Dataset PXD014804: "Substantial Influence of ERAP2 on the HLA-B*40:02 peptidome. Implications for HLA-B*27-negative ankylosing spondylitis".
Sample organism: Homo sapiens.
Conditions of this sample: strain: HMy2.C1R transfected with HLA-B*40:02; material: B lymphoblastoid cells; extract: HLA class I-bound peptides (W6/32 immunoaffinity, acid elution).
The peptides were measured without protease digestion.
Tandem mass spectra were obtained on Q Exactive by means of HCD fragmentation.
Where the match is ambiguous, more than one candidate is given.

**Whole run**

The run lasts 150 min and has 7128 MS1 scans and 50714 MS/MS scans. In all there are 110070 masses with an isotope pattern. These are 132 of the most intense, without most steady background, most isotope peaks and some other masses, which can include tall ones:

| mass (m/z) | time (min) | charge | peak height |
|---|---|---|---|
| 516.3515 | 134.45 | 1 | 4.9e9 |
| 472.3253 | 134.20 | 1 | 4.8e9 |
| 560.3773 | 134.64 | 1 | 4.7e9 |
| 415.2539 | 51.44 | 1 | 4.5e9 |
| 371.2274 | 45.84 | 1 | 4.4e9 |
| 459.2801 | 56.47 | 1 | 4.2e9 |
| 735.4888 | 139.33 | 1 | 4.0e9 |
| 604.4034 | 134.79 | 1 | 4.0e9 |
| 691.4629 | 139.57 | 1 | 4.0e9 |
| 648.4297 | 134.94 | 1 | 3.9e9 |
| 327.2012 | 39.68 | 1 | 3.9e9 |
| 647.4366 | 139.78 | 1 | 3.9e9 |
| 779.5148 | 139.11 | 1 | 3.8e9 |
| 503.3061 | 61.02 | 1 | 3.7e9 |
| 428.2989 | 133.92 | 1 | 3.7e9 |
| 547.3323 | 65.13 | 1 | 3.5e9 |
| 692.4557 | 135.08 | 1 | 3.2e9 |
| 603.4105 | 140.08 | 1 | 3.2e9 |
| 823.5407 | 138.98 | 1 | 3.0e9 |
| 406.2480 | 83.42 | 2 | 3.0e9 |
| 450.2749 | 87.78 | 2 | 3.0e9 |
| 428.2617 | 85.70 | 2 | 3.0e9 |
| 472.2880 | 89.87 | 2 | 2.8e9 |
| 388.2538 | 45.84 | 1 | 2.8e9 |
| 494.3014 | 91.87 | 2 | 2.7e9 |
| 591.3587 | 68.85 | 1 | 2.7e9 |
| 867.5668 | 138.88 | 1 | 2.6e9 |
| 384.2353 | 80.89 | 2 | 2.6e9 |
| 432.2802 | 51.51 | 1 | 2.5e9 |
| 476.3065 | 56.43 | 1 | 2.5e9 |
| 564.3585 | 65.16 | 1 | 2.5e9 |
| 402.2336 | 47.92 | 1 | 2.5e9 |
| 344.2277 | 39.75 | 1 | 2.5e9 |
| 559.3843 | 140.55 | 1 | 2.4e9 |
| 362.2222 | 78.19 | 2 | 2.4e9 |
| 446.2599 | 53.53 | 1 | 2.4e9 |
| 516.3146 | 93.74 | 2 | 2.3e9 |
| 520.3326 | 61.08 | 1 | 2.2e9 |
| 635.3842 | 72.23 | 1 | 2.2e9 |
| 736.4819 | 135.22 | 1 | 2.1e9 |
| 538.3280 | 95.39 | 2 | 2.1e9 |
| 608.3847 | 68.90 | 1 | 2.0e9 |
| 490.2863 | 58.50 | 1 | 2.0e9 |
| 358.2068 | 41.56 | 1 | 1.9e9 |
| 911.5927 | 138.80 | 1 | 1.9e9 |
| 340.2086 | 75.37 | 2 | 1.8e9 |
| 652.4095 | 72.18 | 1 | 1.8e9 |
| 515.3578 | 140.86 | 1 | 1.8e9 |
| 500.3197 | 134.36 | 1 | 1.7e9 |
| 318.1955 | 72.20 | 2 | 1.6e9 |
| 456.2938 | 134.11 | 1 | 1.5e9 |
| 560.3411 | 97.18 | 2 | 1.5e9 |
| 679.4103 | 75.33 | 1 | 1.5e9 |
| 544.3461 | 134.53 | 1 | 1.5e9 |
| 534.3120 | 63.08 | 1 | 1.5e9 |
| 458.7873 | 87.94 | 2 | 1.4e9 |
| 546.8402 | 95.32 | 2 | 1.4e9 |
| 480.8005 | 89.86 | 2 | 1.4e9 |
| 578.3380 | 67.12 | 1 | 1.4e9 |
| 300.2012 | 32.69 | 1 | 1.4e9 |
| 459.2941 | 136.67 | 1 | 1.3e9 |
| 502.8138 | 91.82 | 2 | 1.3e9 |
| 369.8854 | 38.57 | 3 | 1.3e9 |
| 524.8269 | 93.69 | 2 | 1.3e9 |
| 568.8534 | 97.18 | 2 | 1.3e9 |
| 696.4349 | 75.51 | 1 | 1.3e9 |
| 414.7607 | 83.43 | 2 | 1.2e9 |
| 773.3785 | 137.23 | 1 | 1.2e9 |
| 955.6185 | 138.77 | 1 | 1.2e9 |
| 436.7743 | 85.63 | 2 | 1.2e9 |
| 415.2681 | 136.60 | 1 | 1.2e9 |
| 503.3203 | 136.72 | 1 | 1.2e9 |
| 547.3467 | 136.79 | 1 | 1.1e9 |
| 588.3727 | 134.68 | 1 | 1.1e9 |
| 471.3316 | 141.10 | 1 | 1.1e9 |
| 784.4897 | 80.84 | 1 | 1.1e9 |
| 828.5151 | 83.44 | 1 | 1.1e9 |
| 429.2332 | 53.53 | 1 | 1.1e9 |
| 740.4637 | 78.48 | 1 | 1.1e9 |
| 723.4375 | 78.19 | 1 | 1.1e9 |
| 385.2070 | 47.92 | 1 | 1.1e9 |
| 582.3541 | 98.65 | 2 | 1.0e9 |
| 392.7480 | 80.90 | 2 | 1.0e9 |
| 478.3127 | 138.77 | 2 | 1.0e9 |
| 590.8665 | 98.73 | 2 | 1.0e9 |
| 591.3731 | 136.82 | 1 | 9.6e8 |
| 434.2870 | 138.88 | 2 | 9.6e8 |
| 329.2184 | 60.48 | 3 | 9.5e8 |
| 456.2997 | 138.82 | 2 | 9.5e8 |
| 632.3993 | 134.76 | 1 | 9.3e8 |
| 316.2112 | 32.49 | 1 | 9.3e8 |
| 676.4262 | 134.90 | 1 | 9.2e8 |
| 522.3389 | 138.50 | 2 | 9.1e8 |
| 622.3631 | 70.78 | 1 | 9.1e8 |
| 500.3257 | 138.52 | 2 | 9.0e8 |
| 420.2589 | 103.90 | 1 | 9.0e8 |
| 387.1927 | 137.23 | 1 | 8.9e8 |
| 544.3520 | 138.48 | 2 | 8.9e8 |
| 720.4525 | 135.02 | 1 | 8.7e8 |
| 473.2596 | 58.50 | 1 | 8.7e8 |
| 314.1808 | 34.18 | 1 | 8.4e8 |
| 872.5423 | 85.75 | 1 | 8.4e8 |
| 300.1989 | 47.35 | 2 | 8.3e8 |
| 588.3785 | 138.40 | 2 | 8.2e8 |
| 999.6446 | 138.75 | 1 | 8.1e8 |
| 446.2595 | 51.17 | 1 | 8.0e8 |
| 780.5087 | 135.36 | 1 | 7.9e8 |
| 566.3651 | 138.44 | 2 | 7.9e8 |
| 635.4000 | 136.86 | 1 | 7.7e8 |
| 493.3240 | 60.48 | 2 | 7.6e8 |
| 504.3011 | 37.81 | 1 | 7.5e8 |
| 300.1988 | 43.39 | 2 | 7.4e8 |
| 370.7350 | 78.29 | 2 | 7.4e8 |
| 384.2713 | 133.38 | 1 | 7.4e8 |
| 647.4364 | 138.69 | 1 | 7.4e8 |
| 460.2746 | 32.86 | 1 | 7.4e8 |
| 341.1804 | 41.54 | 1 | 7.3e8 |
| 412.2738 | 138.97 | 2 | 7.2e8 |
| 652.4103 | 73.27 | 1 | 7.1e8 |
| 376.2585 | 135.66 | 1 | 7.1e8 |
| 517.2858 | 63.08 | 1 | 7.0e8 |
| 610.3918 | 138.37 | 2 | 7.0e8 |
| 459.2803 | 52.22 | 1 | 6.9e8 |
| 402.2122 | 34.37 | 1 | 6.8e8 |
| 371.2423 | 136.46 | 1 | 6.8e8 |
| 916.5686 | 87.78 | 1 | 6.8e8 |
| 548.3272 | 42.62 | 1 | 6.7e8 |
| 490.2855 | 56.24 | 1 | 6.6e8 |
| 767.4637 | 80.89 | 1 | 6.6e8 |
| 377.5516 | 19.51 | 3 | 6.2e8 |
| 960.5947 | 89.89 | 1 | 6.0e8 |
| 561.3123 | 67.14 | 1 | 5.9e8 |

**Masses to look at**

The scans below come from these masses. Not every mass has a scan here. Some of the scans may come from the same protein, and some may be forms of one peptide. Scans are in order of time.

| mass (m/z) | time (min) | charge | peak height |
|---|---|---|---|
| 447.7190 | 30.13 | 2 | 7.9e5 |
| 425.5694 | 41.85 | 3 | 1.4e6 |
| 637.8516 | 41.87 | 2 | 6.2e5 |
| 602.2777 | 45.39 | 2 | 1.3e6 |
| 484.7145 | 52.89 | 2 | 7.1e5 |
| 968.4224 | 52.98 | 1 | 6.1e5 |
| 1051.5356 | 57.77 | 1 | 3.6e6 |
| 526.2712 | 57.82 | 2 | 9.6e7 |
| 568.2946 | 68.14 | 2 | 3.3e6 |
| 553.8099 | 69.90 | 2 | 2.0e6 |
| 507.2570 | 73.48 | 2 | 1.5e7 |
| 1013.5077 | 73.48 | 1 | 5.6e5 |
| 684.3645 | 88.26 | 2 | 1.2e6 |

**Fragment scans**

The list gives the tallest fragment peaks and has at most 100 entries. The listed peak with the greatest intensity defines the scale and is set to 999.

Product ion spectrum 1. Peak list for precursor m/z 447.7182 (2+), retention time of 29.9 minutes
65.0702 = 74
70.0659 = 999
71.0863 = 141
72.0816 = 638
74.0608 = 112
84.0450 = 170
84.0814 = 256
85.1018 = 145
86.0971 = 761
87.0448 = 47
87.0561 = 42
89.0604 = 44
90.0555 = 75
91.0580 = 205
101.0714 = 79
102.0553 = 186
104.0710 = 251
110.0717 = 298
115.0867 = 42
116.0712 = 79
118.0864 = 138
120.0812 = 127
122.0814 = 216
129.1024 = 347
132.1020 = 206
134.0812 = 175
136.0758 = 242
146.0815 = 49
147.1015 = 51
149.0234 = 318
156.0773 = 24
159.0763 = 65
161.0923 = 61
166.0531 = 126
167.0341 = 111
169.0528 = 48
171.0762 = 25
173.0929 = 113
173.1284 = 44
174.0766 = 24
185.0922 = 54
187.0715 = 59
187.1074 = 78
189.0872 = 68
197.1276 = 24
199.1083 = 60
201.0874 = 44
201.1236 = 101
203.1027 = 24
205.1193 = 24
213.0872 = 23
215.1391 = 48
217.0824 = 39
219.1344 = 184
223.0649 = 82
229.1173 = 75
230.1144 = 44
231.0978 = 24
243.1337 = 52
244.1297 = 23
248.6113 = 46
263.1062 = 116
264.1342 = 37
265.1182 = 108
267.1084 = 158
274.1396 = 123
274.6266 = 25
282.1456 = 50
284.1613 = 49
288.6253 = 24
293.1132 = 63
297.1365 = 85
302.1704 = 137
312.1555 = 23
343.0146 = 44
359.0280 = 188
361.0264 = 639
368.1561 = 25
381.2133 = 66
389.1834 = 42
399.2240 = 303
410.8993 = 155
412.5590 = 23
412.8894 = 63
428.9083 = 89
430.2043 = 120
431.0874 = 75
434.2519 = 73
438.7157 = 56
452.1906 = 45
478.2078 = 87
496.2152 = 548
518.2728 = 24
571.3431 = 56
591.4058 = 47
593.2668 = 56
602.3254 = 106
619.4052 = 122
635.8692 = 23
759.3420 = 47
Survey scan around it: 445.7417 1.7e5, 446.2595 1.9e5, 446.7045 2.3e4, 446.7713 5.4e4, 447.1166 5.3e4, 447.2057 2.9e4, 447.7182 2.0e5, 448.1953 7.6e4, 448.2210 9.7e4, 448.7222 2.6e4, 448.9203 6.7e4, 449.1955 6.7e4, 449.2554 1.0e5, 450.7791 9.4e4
Annotation:
- 118.0864: y1 +V
- 205.1193: y2 +S
- 302.1704: y3 +P
- 399.2240: y4 +P
- 267.1084: b2 +HE
- 368.1561: b3 +T
- 496.2152: b4 +Q
- 248.6113: b4 2+
- 593.2668: b5 +P
- 297.1365: b5 2+
- 389.1834: b7 2+ +PS
- 187.1074: y2-H2O
- 284.1613: y3-H2O
- 381.2133: y4-H2O
- 478.2078: b4-H2O
- 288.6253: b5-NH3 2+
- 759.3420: b7-H2O
- 438.7157: precursor-H2O 2+
- 264.1342: int. PPS-H2O
- 282.1456: int. PPS
- 70.0659: immonium P
- 72.0816: immonium V
- 74.0608: immonium T
- 84.0450: immonium E-H2O
- 101.0714: immonium Q
- 102.0553: immonium E
- 110.0717: immonium H
Hits:
1. HETQPPSV, 0.99

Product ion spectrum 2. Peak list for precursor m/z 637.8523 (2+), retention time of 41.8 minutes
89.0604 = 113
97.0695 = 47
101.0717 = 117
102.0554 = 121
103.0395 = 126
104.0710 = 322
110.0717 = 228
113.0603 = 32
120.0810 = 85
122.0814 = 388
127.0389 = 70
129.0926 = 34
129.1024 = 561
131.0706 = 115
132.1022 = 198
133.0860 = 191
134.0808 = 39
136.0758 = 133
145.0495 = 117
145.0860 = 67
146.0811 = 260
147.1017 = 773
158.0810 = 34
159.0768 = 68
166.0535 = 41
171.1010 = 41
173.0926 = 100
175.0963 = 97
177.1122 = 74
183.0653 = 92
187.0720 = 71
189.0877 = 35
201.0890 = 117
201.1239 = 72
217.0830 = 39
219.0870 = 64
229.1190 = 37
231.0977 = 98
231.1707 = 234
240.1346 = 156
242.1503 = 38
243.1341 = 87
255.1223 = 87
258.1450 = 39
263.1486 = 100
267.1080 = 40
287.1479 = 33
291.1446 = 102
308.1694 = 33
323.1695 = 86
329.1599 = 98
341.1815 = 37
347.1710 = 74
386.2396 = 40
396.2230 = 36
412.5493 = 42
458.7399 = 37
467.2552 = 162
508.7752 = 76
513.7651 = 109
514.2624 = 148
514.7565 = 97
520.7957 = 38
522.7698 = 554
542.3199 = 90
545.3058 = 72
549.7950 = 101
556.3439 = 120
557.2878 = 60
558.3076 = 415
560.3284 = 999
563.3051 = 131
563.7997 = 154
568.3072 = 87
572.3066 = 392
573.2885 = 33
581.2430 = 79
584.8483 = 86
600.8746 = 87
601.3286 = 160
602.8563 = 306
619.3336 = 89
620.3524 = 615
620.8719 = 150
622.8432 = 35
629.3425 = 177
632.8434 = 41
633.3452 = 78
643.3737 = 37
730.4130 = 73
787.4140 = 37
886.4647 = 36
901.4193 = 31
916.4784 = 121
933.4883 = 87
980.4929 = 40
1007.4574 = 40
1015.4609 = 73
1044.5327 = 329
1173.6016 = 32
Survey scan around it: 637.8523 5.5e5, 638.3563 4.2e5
Annotation:
- 132.1022: y1 +L
- 231.1707: y2 +V
- 258.1450: b2 +KE
- 386.2396: b3 +K
- 556.3439: b5 +GL
- 643.3737: b6 +S
- 730.4130: b7 +S
- 916.4784: b9 +GE
- 458.7399: b9 2+
- 1044.5327: b10 +Q
- 522.7698: b10 2+
- 572.3066: b11 2+ +V
- 240.1346: b2-H2O
- 513.7651: b10-H2O 2+
- 514.2624: b10-NH3 2+
- 563.3051: b11-H2O 2+
- 629.3425: precursor-NH3 2+
- 101.0717: immonium Q
- 102.0554: immonium E
Hits:
1. KEKGLSSGEQVL, 0.99

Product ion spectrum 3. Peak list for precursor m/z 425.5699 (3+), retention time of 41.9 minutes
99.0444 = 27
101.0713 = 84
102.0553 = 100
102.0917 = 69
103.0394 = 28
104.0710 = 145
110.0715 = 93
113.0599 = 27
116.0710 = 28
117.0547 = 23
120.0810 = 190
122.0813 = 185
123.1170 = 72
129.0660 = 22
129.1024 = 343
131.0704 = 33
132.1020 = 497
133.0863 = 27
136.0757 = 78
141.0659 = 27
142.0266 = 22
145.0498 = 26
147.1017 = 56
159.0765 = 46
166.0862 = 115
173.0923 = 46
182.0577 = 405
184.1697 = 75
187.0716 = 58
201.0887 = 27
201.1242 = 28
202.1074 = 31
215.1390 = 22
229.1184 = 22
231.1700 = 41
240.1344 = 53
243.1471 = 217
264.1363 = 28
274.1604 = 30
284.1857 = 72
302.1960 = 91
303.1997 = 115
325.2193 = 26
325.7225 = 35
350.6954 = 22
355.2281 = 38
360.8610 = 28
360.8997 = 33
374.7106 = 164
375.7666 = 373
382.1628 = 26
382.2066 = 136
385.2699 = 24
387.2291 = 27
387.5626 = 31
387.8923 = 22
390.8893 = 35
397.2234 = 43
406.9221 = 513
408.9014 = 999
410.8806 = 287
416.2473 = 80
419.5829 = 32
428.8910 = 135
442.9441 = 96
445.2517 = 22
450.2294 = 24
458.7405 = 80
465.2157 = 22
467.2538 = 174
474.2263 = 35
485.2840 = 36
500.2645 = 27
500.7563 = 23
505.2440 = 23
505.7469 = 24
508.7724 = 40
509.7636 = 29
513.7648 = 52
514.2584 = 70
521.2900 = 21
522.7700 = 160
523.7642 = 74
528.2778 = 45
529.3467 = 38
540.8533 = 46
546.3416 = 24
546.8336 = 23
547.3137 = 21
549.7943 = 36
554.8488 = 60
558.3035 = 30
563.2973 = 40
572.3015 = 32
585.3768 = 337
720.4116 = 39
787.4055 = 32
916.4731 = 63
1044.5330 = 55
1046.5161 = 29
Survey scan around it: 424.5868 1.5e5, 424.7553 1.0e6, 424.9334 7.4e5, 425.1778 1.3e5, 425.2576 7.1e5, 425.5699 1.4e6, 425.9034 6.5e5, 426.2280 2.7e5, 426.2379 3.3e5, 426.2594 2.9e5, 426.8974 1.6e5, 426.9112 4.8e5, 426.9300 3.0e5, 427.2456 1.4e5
Same neutral mass as scan 2, in a different charge state and at about the same time. Recurring here: scan 2's b9, b9 2+, b10, b10 2+, b11 2+, y1 and y2.
Annotation:
- 132.1020: y1 +L
- 231.1700: y2 +V
- 916.4731: b9
- 458.7405: b9 2+
- 1044.5330: b10 +Q
- 522.7700: b10 2+
- 572.3015: b11 2+ +V
- 240.1344: b2-H2O
- 450.2294: b9-NH3 2+
- 513.7648: b10-H2O 2+
- 514.2584: b10-NH3 2+
- 563.2973: b11-H2O 2+
- 101.0713: immonium Q
- 102.0553: immonium E
Hits:
1. KEKGLSSGEQVL, 0.90

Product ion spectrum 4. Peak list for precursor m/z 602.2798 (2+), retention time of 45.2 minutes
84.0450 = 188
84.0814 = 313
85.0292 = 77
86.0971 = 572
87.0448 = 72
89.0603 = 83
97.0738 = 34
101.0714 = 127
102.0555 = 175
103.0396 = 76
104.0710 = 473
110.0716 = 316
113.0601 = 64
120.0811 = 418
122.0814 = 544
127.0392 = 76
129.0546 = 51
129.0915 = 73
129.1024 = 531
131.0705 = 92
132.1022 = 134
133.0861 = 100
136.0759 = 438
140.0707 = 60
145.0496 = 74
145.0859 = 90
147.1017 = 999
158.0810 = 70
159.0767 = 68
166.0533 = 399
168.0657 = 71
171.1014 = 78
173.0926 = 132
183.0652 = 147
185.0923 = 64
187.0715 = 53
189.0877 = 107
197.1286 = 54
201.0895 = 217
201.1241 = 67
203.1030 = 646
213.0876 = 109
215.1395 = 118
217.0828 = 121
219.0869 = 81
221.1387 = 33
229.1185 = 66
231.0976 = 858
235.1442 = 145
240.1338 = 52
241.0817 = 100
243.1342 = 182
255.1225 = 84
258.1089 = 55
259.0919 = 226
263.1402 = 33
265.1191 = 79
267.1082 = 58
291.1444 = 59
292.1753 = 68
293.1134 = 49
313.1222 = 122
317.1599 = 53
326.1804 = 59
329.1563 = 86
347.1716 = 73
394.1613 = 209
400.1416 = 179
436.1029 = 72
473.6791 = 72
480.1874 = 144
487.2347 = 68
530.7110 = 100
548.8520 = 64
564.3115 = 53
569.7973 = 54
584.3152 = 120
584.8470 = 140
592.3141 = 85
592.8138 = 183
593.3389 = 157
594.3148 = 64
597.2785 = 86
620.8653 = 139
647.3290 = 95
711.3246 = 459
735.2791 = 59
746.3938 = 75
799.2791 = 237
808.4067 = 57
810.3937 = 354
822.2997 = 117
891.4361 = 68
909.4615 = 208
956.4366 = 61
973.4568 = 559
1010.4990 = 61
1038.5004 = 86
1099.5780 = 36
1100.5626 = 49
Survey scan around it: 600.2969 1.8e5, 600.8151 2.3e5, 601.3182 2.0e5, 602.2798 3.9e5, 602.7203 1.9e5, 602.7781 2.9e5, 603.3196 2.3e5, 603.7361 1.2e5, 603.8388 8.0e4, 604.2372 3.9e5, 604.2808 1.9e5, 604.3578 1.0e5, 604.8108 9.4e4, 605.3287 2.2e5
Annotation:
- 166.0533: y1 +M[Oxidation]
- 313.1222: y2 +F
- 597.2785: y4 +RQ
- 711.3246: y5 +N
- 810.3937: y6 +V
- 973.4568: y7 +Y
- 487.2347: y7 2+
- 231.0976: b2 +TE
- 394.1613: b3 +Y
- 891.4361: b7
- 1038.5004: b8 +F
- 647.3290: y5-CH4SO
- 746.3938: y6-CH4SO
- 909.4615: y7-CH4SO
- 956.4366: y7-NH3
- 213.0876: b2-H2O
- 203.1030: a2
- 84.0450: immonium E-H2O
- 101.0714: immonium Q
- 102.0555: immonium E
- 120.0811: immonium F
- 136.0759: immonium Y
Hits:
1. TEYVNRQFM[Oxidation], 0.99

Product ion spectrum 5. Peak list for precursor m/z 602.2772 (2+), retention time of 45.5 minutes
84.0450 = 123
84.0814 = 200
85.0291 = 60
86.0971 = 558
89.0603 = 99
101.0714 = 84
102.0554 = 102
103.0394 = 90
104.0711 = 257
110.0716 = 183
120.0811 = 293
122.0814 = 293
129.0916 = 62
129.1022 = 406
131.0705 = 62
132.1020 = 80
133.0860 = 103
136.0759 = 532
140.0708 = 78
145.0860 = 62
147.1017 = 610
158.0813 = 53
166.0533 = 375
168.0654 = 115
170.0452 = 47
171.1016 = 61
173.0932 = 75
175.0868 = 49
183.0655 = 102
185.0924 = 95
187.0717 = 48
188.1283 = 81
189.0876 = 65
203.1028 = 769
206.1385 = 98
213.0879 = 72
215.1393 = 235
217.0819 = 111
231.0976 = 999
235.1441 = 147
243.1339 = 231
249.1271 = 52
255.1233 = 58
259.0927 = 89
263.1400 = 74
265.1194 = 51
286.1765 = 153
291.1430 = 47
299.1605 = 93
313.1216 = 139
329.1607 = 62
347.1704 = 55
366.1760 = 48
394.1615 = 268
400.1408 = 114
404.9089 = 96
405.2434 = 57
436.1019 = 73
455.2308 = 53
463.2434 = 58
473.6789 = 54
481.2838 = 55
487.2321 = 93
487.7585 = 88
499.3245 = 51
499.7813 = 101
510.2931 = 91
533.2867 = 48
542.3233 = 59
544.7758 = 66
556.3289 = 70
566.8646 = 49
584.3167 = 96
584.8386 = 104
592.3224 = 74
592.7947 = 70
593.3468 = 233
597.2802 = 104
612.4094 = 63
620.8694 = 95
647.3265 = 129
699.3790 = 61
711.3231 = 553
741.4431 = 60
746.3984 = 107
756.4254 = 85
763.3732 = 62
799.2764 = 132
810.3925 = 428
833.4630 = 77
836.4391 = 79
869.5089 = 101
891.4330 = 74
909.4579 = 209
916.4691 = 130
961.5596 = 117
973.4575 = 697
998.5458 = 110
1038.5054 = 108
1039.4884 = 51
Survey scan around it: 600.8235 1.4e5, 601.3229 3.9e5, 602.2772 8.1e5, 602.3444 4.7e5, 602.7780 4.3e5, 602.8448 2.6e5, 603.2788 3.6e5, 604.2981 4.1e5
The same precursor as scan 4 and at about the same time. Shared peaks include that scan's b8, y1, y2, y4, y5, y6, y7 and y7 2+.
Annotation:
- 166.0533: y1 +M[Oxidation]
- 313.1216: y2 +F
- 597.2802: y4 +RQ
- 711.3231: y5 +N
- 810.3925: y6 +V
- 973.4575: y7 +Y
- 487.2321: y7 2+
- 231.0976: b2 +TE
- 394.1615: b3 +Y
- 763.3732: b6 +VNR
- 891.4330: b7 +Q
- 1038.5054: b8 +F
- 533.2867: y4-CH4SO
- 647.3265: y5-CH4SO
- 746.3984: y6-CH4SO
- 909.4579: y7-CH4SO
- 455.2308: y7-CH4SO 2+
- 213.0879: b2-H2O
- 203.1028: a2
- 84.0450: immonium E-H2O
- 101.0714: immonium Q
- 102.0554: immonium E
- 120.0811: immonium F
- 136.0759: immonium Y
Hits:
1. TEYVNRQFM[Oxidation], 0.99

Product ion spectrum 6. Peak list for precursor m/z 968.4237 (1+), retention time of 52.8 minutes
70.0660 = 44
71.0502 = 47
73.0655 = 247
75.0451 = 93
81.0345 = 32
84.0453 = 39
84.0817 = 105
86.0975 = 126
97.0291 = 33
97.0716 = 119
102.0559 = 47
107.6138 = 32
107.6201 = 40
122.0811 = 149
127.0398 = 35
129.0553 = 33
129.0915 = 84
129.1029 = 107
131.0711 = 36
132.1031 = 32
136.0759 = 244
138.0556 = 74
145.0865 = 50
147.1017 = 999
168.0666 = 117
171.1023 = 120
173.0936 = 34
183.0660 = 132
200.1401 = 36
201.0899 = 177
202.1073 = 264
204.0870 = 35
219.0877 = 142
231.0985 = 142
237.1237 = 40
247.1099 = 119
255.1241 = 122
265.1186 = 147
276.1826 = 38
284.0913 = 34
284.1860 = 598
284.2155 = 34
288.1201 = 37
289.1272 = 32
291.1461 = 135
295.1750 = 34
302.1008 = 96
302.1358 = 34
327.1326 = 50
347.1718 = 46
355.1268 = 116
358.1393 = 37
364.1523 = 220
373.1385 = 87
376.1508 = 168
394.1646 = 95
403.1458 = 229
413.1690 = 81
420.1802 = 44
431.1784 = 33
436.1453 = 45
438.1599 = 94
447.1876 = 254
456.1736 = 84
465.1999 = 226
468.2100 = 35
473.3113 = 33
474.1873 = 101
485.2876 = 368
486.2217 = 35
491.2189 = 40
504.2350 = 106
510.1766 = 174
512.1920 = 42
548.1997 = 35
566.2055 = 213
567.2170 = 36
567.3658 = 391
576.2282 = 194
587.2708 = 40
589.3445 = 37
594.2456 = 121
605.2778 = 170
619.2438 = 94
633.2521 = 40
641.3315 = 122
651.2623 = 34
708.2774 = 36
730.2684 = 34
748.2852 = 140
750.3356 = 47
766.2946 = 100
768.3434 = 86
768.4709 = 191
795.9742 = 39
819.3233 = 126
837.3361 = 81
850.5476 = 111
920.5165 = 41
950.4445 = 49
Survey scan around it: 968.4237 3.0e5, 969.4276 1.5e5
Annotation:
- 132.1031: y1 +L
- 504.2350: y5
- 605.2778: y6 +T
- 768.3434: y7 +Y
- 201.0899: b2 +AE
- 364.1523: b3 +Y
- 465.1999: b4 +T
- 594.2456: b5 +E
- 651.2623: b6 +G
- 766.2946: b7 +D
- 837.3361: b8 +A
- 486.2217: y5-H2O
- 587.2708: y6-H2O
- 750.3356: y7-H2O
- 447.1876: b4-H2O
- 576.2282: b5-H2O
- 633.2521: b6-H2O
- 748.2852: b7-H2O
- 819.3233: b8-H2O
- 173.0936: a2
- 284.0913: int. EGD-H2O
- 288.1201: int. TEG
- 302.1008: int. EGD
- 373.1385: int. EGDA
- 376.1508: int. EYT-H2O
- 394.1646: int. EYT
- 403.1458: int. TEGD
- 84.0453: immonium E-H2O
- 86.0975: immonium L/I
- 102.0559: immonium E
- 136.0759: immonium Y
Hits:
1. AEYTEGDAL, 0.99

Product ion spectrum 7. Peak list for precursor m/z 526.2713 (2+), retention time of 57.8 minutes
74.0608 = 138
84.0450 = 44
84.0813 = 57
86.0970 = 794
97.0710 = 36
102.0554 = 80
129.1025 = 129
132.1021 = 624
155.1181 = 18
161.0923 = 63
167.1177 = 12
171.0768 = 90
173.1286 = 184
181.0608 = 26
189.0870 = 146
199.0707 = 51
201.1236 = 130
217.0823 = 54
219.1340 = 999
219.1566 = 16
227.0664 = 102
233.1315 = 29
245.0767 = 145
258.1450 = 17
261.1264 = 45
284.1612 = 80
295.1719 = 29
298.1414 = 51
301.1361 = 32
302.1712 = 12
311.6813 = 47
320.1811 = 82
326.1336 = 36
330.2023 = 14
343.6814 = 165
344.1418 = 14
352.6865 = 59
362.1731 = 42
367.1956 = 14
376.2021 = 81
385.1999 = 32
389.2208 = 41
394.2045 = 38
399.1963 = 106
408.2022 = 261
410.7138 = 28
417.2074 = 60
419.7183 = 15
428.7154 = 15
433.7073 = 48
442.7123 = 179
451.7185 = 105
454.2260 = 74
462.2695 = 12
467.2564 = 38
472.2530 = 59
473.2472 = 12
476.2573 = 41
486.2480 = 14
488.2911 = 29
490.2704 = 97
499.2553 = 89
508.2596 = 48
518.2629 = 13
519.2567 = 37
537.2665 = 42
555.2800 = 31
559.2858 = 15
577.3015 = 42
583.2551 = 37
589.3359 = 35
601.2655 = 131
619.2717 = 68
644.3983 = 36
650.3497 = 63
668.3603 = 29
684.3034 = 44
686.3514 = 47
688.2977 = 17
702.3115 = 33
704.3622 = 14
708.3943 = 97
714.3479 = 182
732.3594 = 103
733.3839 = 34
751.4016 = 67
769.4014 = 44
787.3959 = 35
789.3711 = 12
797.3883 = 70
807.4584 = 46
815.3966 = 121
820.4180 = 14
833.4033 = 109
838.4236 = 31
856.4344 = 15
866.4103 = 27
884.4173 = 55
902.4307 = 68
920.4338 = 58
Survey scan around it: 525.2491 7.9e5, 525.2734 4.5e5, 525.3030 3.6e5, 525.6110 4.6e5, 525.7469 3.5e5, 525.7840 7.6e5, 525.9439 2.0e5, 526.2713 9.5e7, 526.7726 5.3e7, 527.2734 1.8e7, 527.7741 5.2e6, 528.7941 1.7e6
Annotation:
- 132.1021: y1 +L
- 219.1340: y2 +S
- 320.1811: y3 +T
- 708.3943: y6 +KM[Oxidation]I
- 807.4584: y7 +V
- 245.0767: b2 +ED
- 344.1418: b3 +V
- 619.2717: b5 +KM[Oxidation]
- 732.3594: b6 +I
- 833.4033: b7 +T
- 417.2074: b7 2+
- 920.4338: b8 +S
- 201.1236: y2-H2O
- 302.1712: y3-H2O
- 644.3983: y6-CH4SO
- 227.0664: b2-H2O
- 326.1336: b3-H2O
- 454.2260: b4-H2O
- 555.2800: b5-CH4SO
- 601.2655: b5-H2O
- 301.1361: b5-H2O 2+
- 668.3603: b6-CH4SO
- 714.3479: b6-H2O
- 815.3966: b7-H2O
- 408.2022: b7-H2O 2+
- 856.4344: b8-CH4SO
- 902.4307: b8-H2O
- 451.7185: b8-H2O 2+
- 102.0554: a1
- 217.0823: a2
- 704.3622: a6
- 161.0923: int. TS-CO
- 171.0768: int. TS-H2O
- 189.0870: int. TS
- 233.1315: int. M[Oxidation]I-CO
- 261.1264: int. M[Oxidation]I
- 362.1731: int. M[Oxidation]IT
- 389.2208: int. KM[Oxidation]I
- 488.2911: int. VKM[Oxidation]I
- 490.2704: int. KM[Oxidation]IT
- 74.0608: immonium T
- 84.0450: immonium E-H2O
- 84.0813: immonium K-NH3
- 86.0970: immonium L/I
Hits:
1. EDVKM[Oxidation]ITSL, 0.99

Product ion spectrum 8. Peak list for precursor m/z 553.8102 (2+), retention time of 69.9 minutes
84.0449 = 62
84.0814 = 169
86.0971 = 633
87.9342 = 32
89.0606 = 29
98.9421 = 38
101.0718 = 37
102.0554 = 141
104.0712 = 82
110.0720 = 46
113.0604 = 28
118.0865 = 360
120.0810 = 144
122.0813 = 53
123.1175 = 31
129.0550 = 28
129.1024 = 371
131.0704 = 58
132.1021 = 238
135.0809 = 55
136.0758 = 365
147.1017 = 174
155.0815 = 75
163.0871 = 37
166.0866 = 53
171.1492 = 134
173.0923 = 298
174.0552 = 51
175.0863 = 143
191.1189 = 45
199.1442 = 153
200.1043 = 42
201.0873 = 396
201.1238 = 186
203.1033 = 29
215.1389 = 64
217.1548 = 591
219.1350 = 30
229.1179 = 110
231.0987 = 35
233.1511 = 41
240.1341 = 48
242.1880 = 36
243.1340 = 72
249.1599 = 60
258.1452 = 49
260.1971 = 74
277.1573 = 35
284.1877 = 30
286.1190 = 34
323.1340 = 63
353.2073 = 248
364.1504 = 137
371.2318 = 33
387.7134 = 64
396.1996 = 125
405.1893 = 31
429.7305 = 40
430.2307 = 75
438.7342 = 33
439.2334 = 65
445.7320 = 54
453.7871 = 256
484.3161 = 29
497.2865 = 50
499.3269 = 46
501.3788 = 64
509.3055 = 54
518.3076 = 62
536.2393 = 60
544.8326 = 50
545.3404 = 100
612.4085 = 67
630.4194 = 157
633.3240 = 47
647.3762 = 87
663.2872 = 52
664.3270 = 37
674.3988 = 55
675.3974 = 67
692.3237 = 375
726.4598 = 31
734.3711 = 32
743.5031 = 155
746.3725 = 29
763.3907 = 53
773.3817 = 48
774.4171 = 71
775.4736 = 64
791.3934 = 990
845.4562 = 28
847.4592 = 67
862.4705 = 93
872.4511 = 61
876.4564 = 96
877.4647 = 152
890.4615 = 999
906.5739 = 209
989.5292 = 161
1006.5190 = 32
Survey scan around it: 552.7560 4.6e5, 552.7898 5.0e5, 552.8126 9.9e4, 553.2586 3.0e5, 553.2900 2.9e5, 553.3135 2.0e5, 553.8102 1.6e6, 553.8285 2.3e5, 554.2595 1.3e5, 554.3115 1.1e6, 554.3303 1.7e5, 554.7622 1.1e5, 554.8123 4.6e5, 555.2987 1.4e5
Annotation:
- 118.0865: y1 +V
- 217.1548: y2 +V
- 258.1452: b2 +KE
- 536.2393: b4 +YD
- 692.3237: b6 +GV
- 791.3934: b7 +V
- 396.1996: b7 2+
- 890.4615: b8 +V
- 445.7320: b8 2+
- 989.5292: b9 +V
- 199.1442: y2-H2O
- 240.1341: b2-H2O
- 773.3817: b7-H2O
- 872.4511: b8-H2O
- 664.3270: a6
- 862.4705: a8
- 84.0449: immonium E-H2O
- 84.0814: immonium K-NH3
- 102.0554: immonium E
- 136.0758: immonium Y
Hits:
1. KEYDGVVVVV, 0.99

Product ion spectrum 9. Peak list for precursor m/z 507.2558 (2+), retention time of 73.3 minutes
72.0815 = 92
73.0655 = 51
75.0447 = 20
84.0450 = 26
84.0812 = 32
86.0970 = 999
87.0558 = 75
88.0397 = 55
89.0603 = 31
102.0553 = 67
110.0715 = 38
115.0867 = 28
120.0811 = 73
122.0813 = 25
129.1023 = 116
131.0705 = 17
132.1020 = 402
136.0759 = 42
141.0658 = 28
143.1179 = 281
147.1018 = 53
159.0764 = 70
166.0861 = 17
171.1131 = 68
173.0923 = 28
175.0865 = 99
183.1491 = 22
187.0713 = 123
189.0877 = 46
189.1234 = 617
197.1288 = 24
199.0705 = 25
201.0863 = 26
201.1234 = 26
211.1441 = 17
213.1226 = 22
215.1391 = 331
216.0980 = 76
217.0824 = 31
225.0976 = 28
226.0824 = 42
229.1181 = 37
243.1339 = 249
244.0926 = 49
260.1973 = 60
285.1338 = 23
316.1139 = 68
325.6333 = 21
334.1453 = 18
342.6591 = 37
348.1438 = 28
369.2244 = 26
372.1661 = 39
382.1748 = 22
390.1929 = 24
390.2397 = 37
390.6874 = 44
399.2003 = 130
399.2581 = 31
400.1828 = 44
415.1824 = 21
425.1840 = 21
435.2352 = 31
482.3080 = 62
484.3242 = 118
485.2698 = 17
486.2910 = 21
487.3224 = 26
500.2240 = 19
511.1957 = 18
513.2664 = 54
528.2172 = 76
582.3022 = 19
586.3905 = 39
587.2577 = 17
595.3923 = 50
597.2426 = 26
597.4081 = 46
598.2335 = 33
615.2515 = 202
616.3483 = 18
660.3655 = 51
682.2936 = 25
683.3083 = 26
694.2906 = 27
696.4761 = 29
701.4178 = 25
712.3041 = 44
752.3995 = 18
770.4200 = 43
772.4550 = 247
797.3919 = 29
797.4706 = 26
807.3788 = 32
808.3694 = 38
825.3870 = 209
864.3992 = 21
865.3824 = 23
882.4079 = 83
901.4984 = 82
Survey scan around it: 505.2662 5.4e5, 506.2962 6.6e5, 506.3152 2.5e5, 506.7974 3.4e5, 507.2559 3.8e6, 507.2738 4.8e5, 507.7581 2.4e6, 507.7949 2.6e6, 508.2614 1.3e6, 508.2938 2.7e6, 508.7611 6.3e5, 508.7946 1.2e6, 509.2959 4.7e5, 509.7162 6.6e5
Annotation:
- 132.1020: y1 +L
- 189.1234: y2 +G
- 399.2581: y4 +PI
- 486.2910: y5 +S
- 770.4200: y7 +FH
- 244.0926: b2 +NE
- 528.2172: b4 +FH
- 615.2515: b5 +S
- 712.3041: b6 +P
- 825.3870: b7 +I
- 882.4079: b8 +G
- 171.1131: y2-H2O
- 226.0824: b2-H2O
- 511.1957: b4-NH3
- 597.2426: b5-H2O
- 694.2906: b6-H2O
- 348.1438: b6-NH3 2+
- 807.3788: b7-H2O
- 808.3694: b7-NH3
- 864.3992: b8-H2O
- 865.3824: b8-NH3
- 87.0558: a1
- 216.0980: a2
- 500.2240: a4
- 587.2577: a5
- 797.3919: a7
- 183.1491: int. PI-CO
- 211.1441: int. PI
- 225.0976: int. HS
- 285.1338: int. FH
- 372.1661: int. FHS
- 435.2352: int. HSPI
- 84.0450: immonium E-H2O
- 86.0970: immonium L/I
- 102.0553: immonium E
- 110.0715: immonium H
- 120.0811: immonium F
Hits:
1. NEFHSPIGL, 0.99
Likely co-fragmented peptide: LEADVNIKL [z=2] - b2 243.1339, y2 260.1973, y4 487.3224, y5 586.3905, y6 701.4178, y7 772.4550, y8 901.4984

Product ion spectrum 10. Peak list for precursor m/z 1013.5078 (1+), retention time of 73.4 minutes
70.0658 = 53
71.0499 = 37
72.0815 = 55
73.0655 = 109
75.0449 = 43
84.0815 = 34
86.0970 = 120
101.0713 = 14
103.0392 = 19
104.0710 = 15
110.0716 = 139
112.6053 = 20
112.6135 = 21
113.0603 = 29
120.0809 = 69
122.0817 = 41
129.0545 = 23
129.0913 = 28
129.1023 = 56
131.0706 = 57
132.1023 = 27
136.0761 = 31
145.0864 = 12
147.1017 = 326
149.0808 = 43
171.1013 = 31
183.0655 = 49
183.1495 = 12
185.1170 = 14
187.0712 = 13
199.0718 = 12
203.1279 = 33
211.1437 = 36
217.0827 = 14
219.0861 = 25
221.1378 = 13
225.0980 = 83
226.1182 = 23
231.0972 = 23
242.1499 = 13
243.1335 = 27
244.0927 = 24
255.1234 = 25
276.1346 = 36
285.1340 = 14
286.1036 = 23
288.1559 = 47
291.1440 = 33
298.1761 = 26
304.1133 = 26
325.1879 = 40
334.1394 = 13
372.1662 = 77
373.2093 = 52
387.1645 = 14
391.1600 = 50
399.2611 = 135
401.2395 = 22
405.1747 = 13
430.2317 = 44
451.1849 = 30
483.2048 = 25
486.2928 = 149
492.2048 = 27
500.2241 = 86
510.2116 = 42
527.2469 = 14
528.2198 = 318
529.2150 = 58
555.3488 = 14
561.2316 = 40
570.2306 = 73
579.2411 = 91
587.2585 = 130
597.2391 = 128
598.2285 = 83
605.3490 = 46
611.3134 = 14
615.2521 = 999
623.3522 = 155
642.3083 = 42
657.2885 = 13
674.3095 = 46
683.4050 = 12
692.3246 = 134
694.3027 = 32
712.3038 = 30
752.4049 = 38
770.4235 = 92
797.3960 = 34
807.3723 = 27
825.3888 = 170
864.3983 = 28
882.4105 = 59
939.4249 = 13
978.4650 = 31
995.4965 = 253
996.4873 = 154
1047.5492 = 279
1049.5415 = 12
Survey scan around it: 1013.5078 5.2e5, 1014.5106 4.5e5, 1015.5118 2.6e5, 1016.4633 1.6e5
The same neutral mass as scan 9, in a different charge state and at about the same time. Shared peaks include scan 9's b5, b6, b7, b8, y1, y4, y5 and y7.
Annotation:
- 132.1023: y1 +L
- 399.2611: y4 +PIG
- 486.2928: y5 +S
- 623.3522: y6 +H
- 770.4235: y7 +F
- 244.0927: b2 +NE
- 391.1600: b3 +F
- 528.2198: b4 +H
- 615.2521: b5 +S
- 712.3038: b6 +P
- 825.3888: b7 +I
- 882.4105: b8 +G
- 752.4049: y7-H2O
- 510.2116: b4-H2O
- 597.2391: b5-H2O
- 598.2285: b5-NH3
- 807.3723: b7-H2O
- 864.3983: b8-H2O
- 500.2241: a4
- 587.2585: a5
- 797.3960: a7
- 995.4965: precursor-H2O
- 996.4873: precursor-NH3
- 183.1495: int. PI-CO
- 211.1437: int. PI
- 225.0980: int. HS
- 285.1340: int. FH
- 298.1761: int. SPI
- 372.1662: int. FHS
- 70.0658: immonium P
- 86.0970: immonium L/I
- 110.0716: immonium H
- 120.0809: immonium F
Hits:
1. NEFHSPIGL, 0.99

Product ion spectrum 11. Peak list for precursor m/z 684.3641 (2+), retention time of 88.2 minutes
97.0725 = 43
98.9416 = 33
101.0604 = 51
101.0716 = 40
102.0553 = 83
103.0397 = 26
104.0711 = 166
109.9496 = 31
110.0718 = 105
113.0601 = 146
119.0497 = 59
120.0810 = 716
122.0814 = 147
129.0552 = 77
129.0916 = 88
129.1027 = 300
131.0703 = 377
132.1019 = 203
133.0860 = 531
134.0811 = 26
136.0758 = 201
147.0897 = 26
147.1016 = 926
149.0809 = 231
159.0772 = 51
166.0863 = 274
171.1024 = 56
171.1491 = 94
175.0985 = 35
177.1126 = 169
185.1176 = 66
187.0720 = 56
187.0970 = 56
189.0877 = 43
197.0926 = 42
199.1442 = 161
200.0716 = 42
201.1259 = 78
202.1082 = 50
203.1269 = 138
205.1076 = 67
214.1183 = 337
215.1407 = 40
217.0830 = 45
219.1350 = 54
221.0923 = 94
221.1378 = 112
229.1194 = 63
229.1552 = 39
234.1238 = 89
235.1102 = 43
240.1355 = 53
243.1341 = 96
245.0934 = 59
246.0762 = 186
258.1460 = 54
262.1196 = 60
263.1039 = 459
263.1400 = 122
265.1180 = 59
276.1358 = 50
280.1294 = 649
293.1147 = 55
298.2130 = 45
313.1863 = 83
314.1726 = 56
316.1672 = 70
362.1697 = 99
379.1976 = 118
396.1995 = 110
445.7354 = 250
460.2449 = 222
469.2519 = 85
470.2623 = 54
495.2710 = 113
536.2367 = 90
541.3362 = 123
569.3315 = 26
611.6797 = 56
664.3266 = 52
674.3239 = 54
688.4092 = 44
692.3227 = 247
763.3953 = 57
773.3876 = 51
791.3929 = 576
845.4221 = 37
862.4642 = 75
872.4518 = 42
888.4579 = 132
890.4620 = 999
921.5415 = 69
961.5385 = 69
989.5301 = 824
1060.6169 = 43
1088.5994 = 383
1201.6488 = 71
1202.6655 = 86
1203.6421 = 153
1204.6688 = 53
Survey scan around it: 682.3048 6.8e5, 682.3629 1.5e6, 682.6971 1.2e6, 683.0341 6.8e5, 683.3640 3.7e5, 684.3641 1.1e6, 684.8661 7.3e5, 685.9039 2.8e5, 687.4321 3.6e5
Compared with scan 8, this peptide measures about 261.11 Da heavier. Shared peaks include scan 8's b2, b4, b6, b7, b7 2+, b8, b8 2+ and b9. Shifted by that mass: scan 8's y1 to 379.1976 (y3 here).
Annotation:
- 166.0863: y1 +F
- 280.1294: y2 +N
- 379.1976: y3 +V
- 258.1460: b2 +KE
- 536.2367: b4 +YD
- 692.3227: b6 +GV
- 791.3929: b7 +V
- 396.1995: b7 2+
- 890.4620: b8 +V
- 445.7354: b8 2+
- 989.5301: b9 +V
- 495.2710: b9 2+
- 1088.5994: b10 +V
- 262.1196: y2-H2O
- 263.1039: y2-NH3
- 362.1697: y3-NH3
- 240.1355: b2-H2O
- 773.3876: b7-H2O
- 872.4518: b8-H2O
- 664.3266: a6
- 763.3953: a7
- 862.4642: a8
- 961.5385: a9
- 171.1491: int. VV-CO
- 199.1442: int. VV
- 214.1183: int. VN
- 265.1180: int. EY-CO
- 293.1147: int. EY
- 298.2130: int. VVV
- 313.1863: int. VVN
- 102.0553: immonium E
- 120.0810: immonium F
- 136.0758: immonium Y
Hits:
1. KEYDGVVVVVNF, 0.99

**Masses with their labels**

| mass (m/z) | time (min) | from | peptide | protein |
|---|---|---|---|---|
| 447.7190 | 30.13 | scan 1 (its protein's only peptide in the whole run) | HETQPPSV | IPO9 (rests on one peptide) |
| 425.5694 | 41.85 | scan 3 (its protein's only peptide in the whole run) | KEKGLSSGEQVL | MOGS (rests on one peptide) |
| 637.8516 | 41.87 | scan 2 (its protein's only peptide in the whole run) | KEKGLSSGEQVL | MOGS (rests on one peptide) |
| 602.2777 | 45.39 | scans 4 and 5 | TEYVNRQFM[Oxidation] | CAPRIN1 |
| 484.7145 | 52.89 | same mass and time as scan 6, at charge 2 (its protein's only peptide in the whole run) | AEYTEGDAL | POLR2L (rests on one peptide) |
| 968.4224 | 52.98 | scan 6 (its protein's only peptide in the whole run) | AEYTEGDAL | POLR2L (rests on one peptide) |
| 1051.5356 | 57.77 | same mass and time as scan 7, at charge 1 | EDVKM[Oxidation]ITSL | MCM2 |
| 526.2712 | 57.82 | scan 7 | EDVKM[Oxidation]ITSL | MCM2 |
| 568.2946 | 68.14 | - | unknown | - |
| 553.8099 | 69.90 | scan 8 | KEYDGVVVVV | MT-ND6 |
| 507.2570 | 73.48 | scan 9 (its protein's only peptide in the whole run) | NEFHSPIGL | MEF2C (rests on one peptide) |
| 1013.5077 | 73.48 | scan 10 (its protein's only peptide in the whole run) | NEFHSPIGL | MEF2C (rests on one peptide) |
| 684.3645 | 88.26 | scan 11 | KEYDGVVVVVNF | MT-ND6 |

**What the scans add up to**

- Scans 8 and 11: 2 peptides of NADH-ubiquinone oxidoreductase chain 6 (MT-ND6, P03923). These scans cover residues 107-118 of its 174 residues.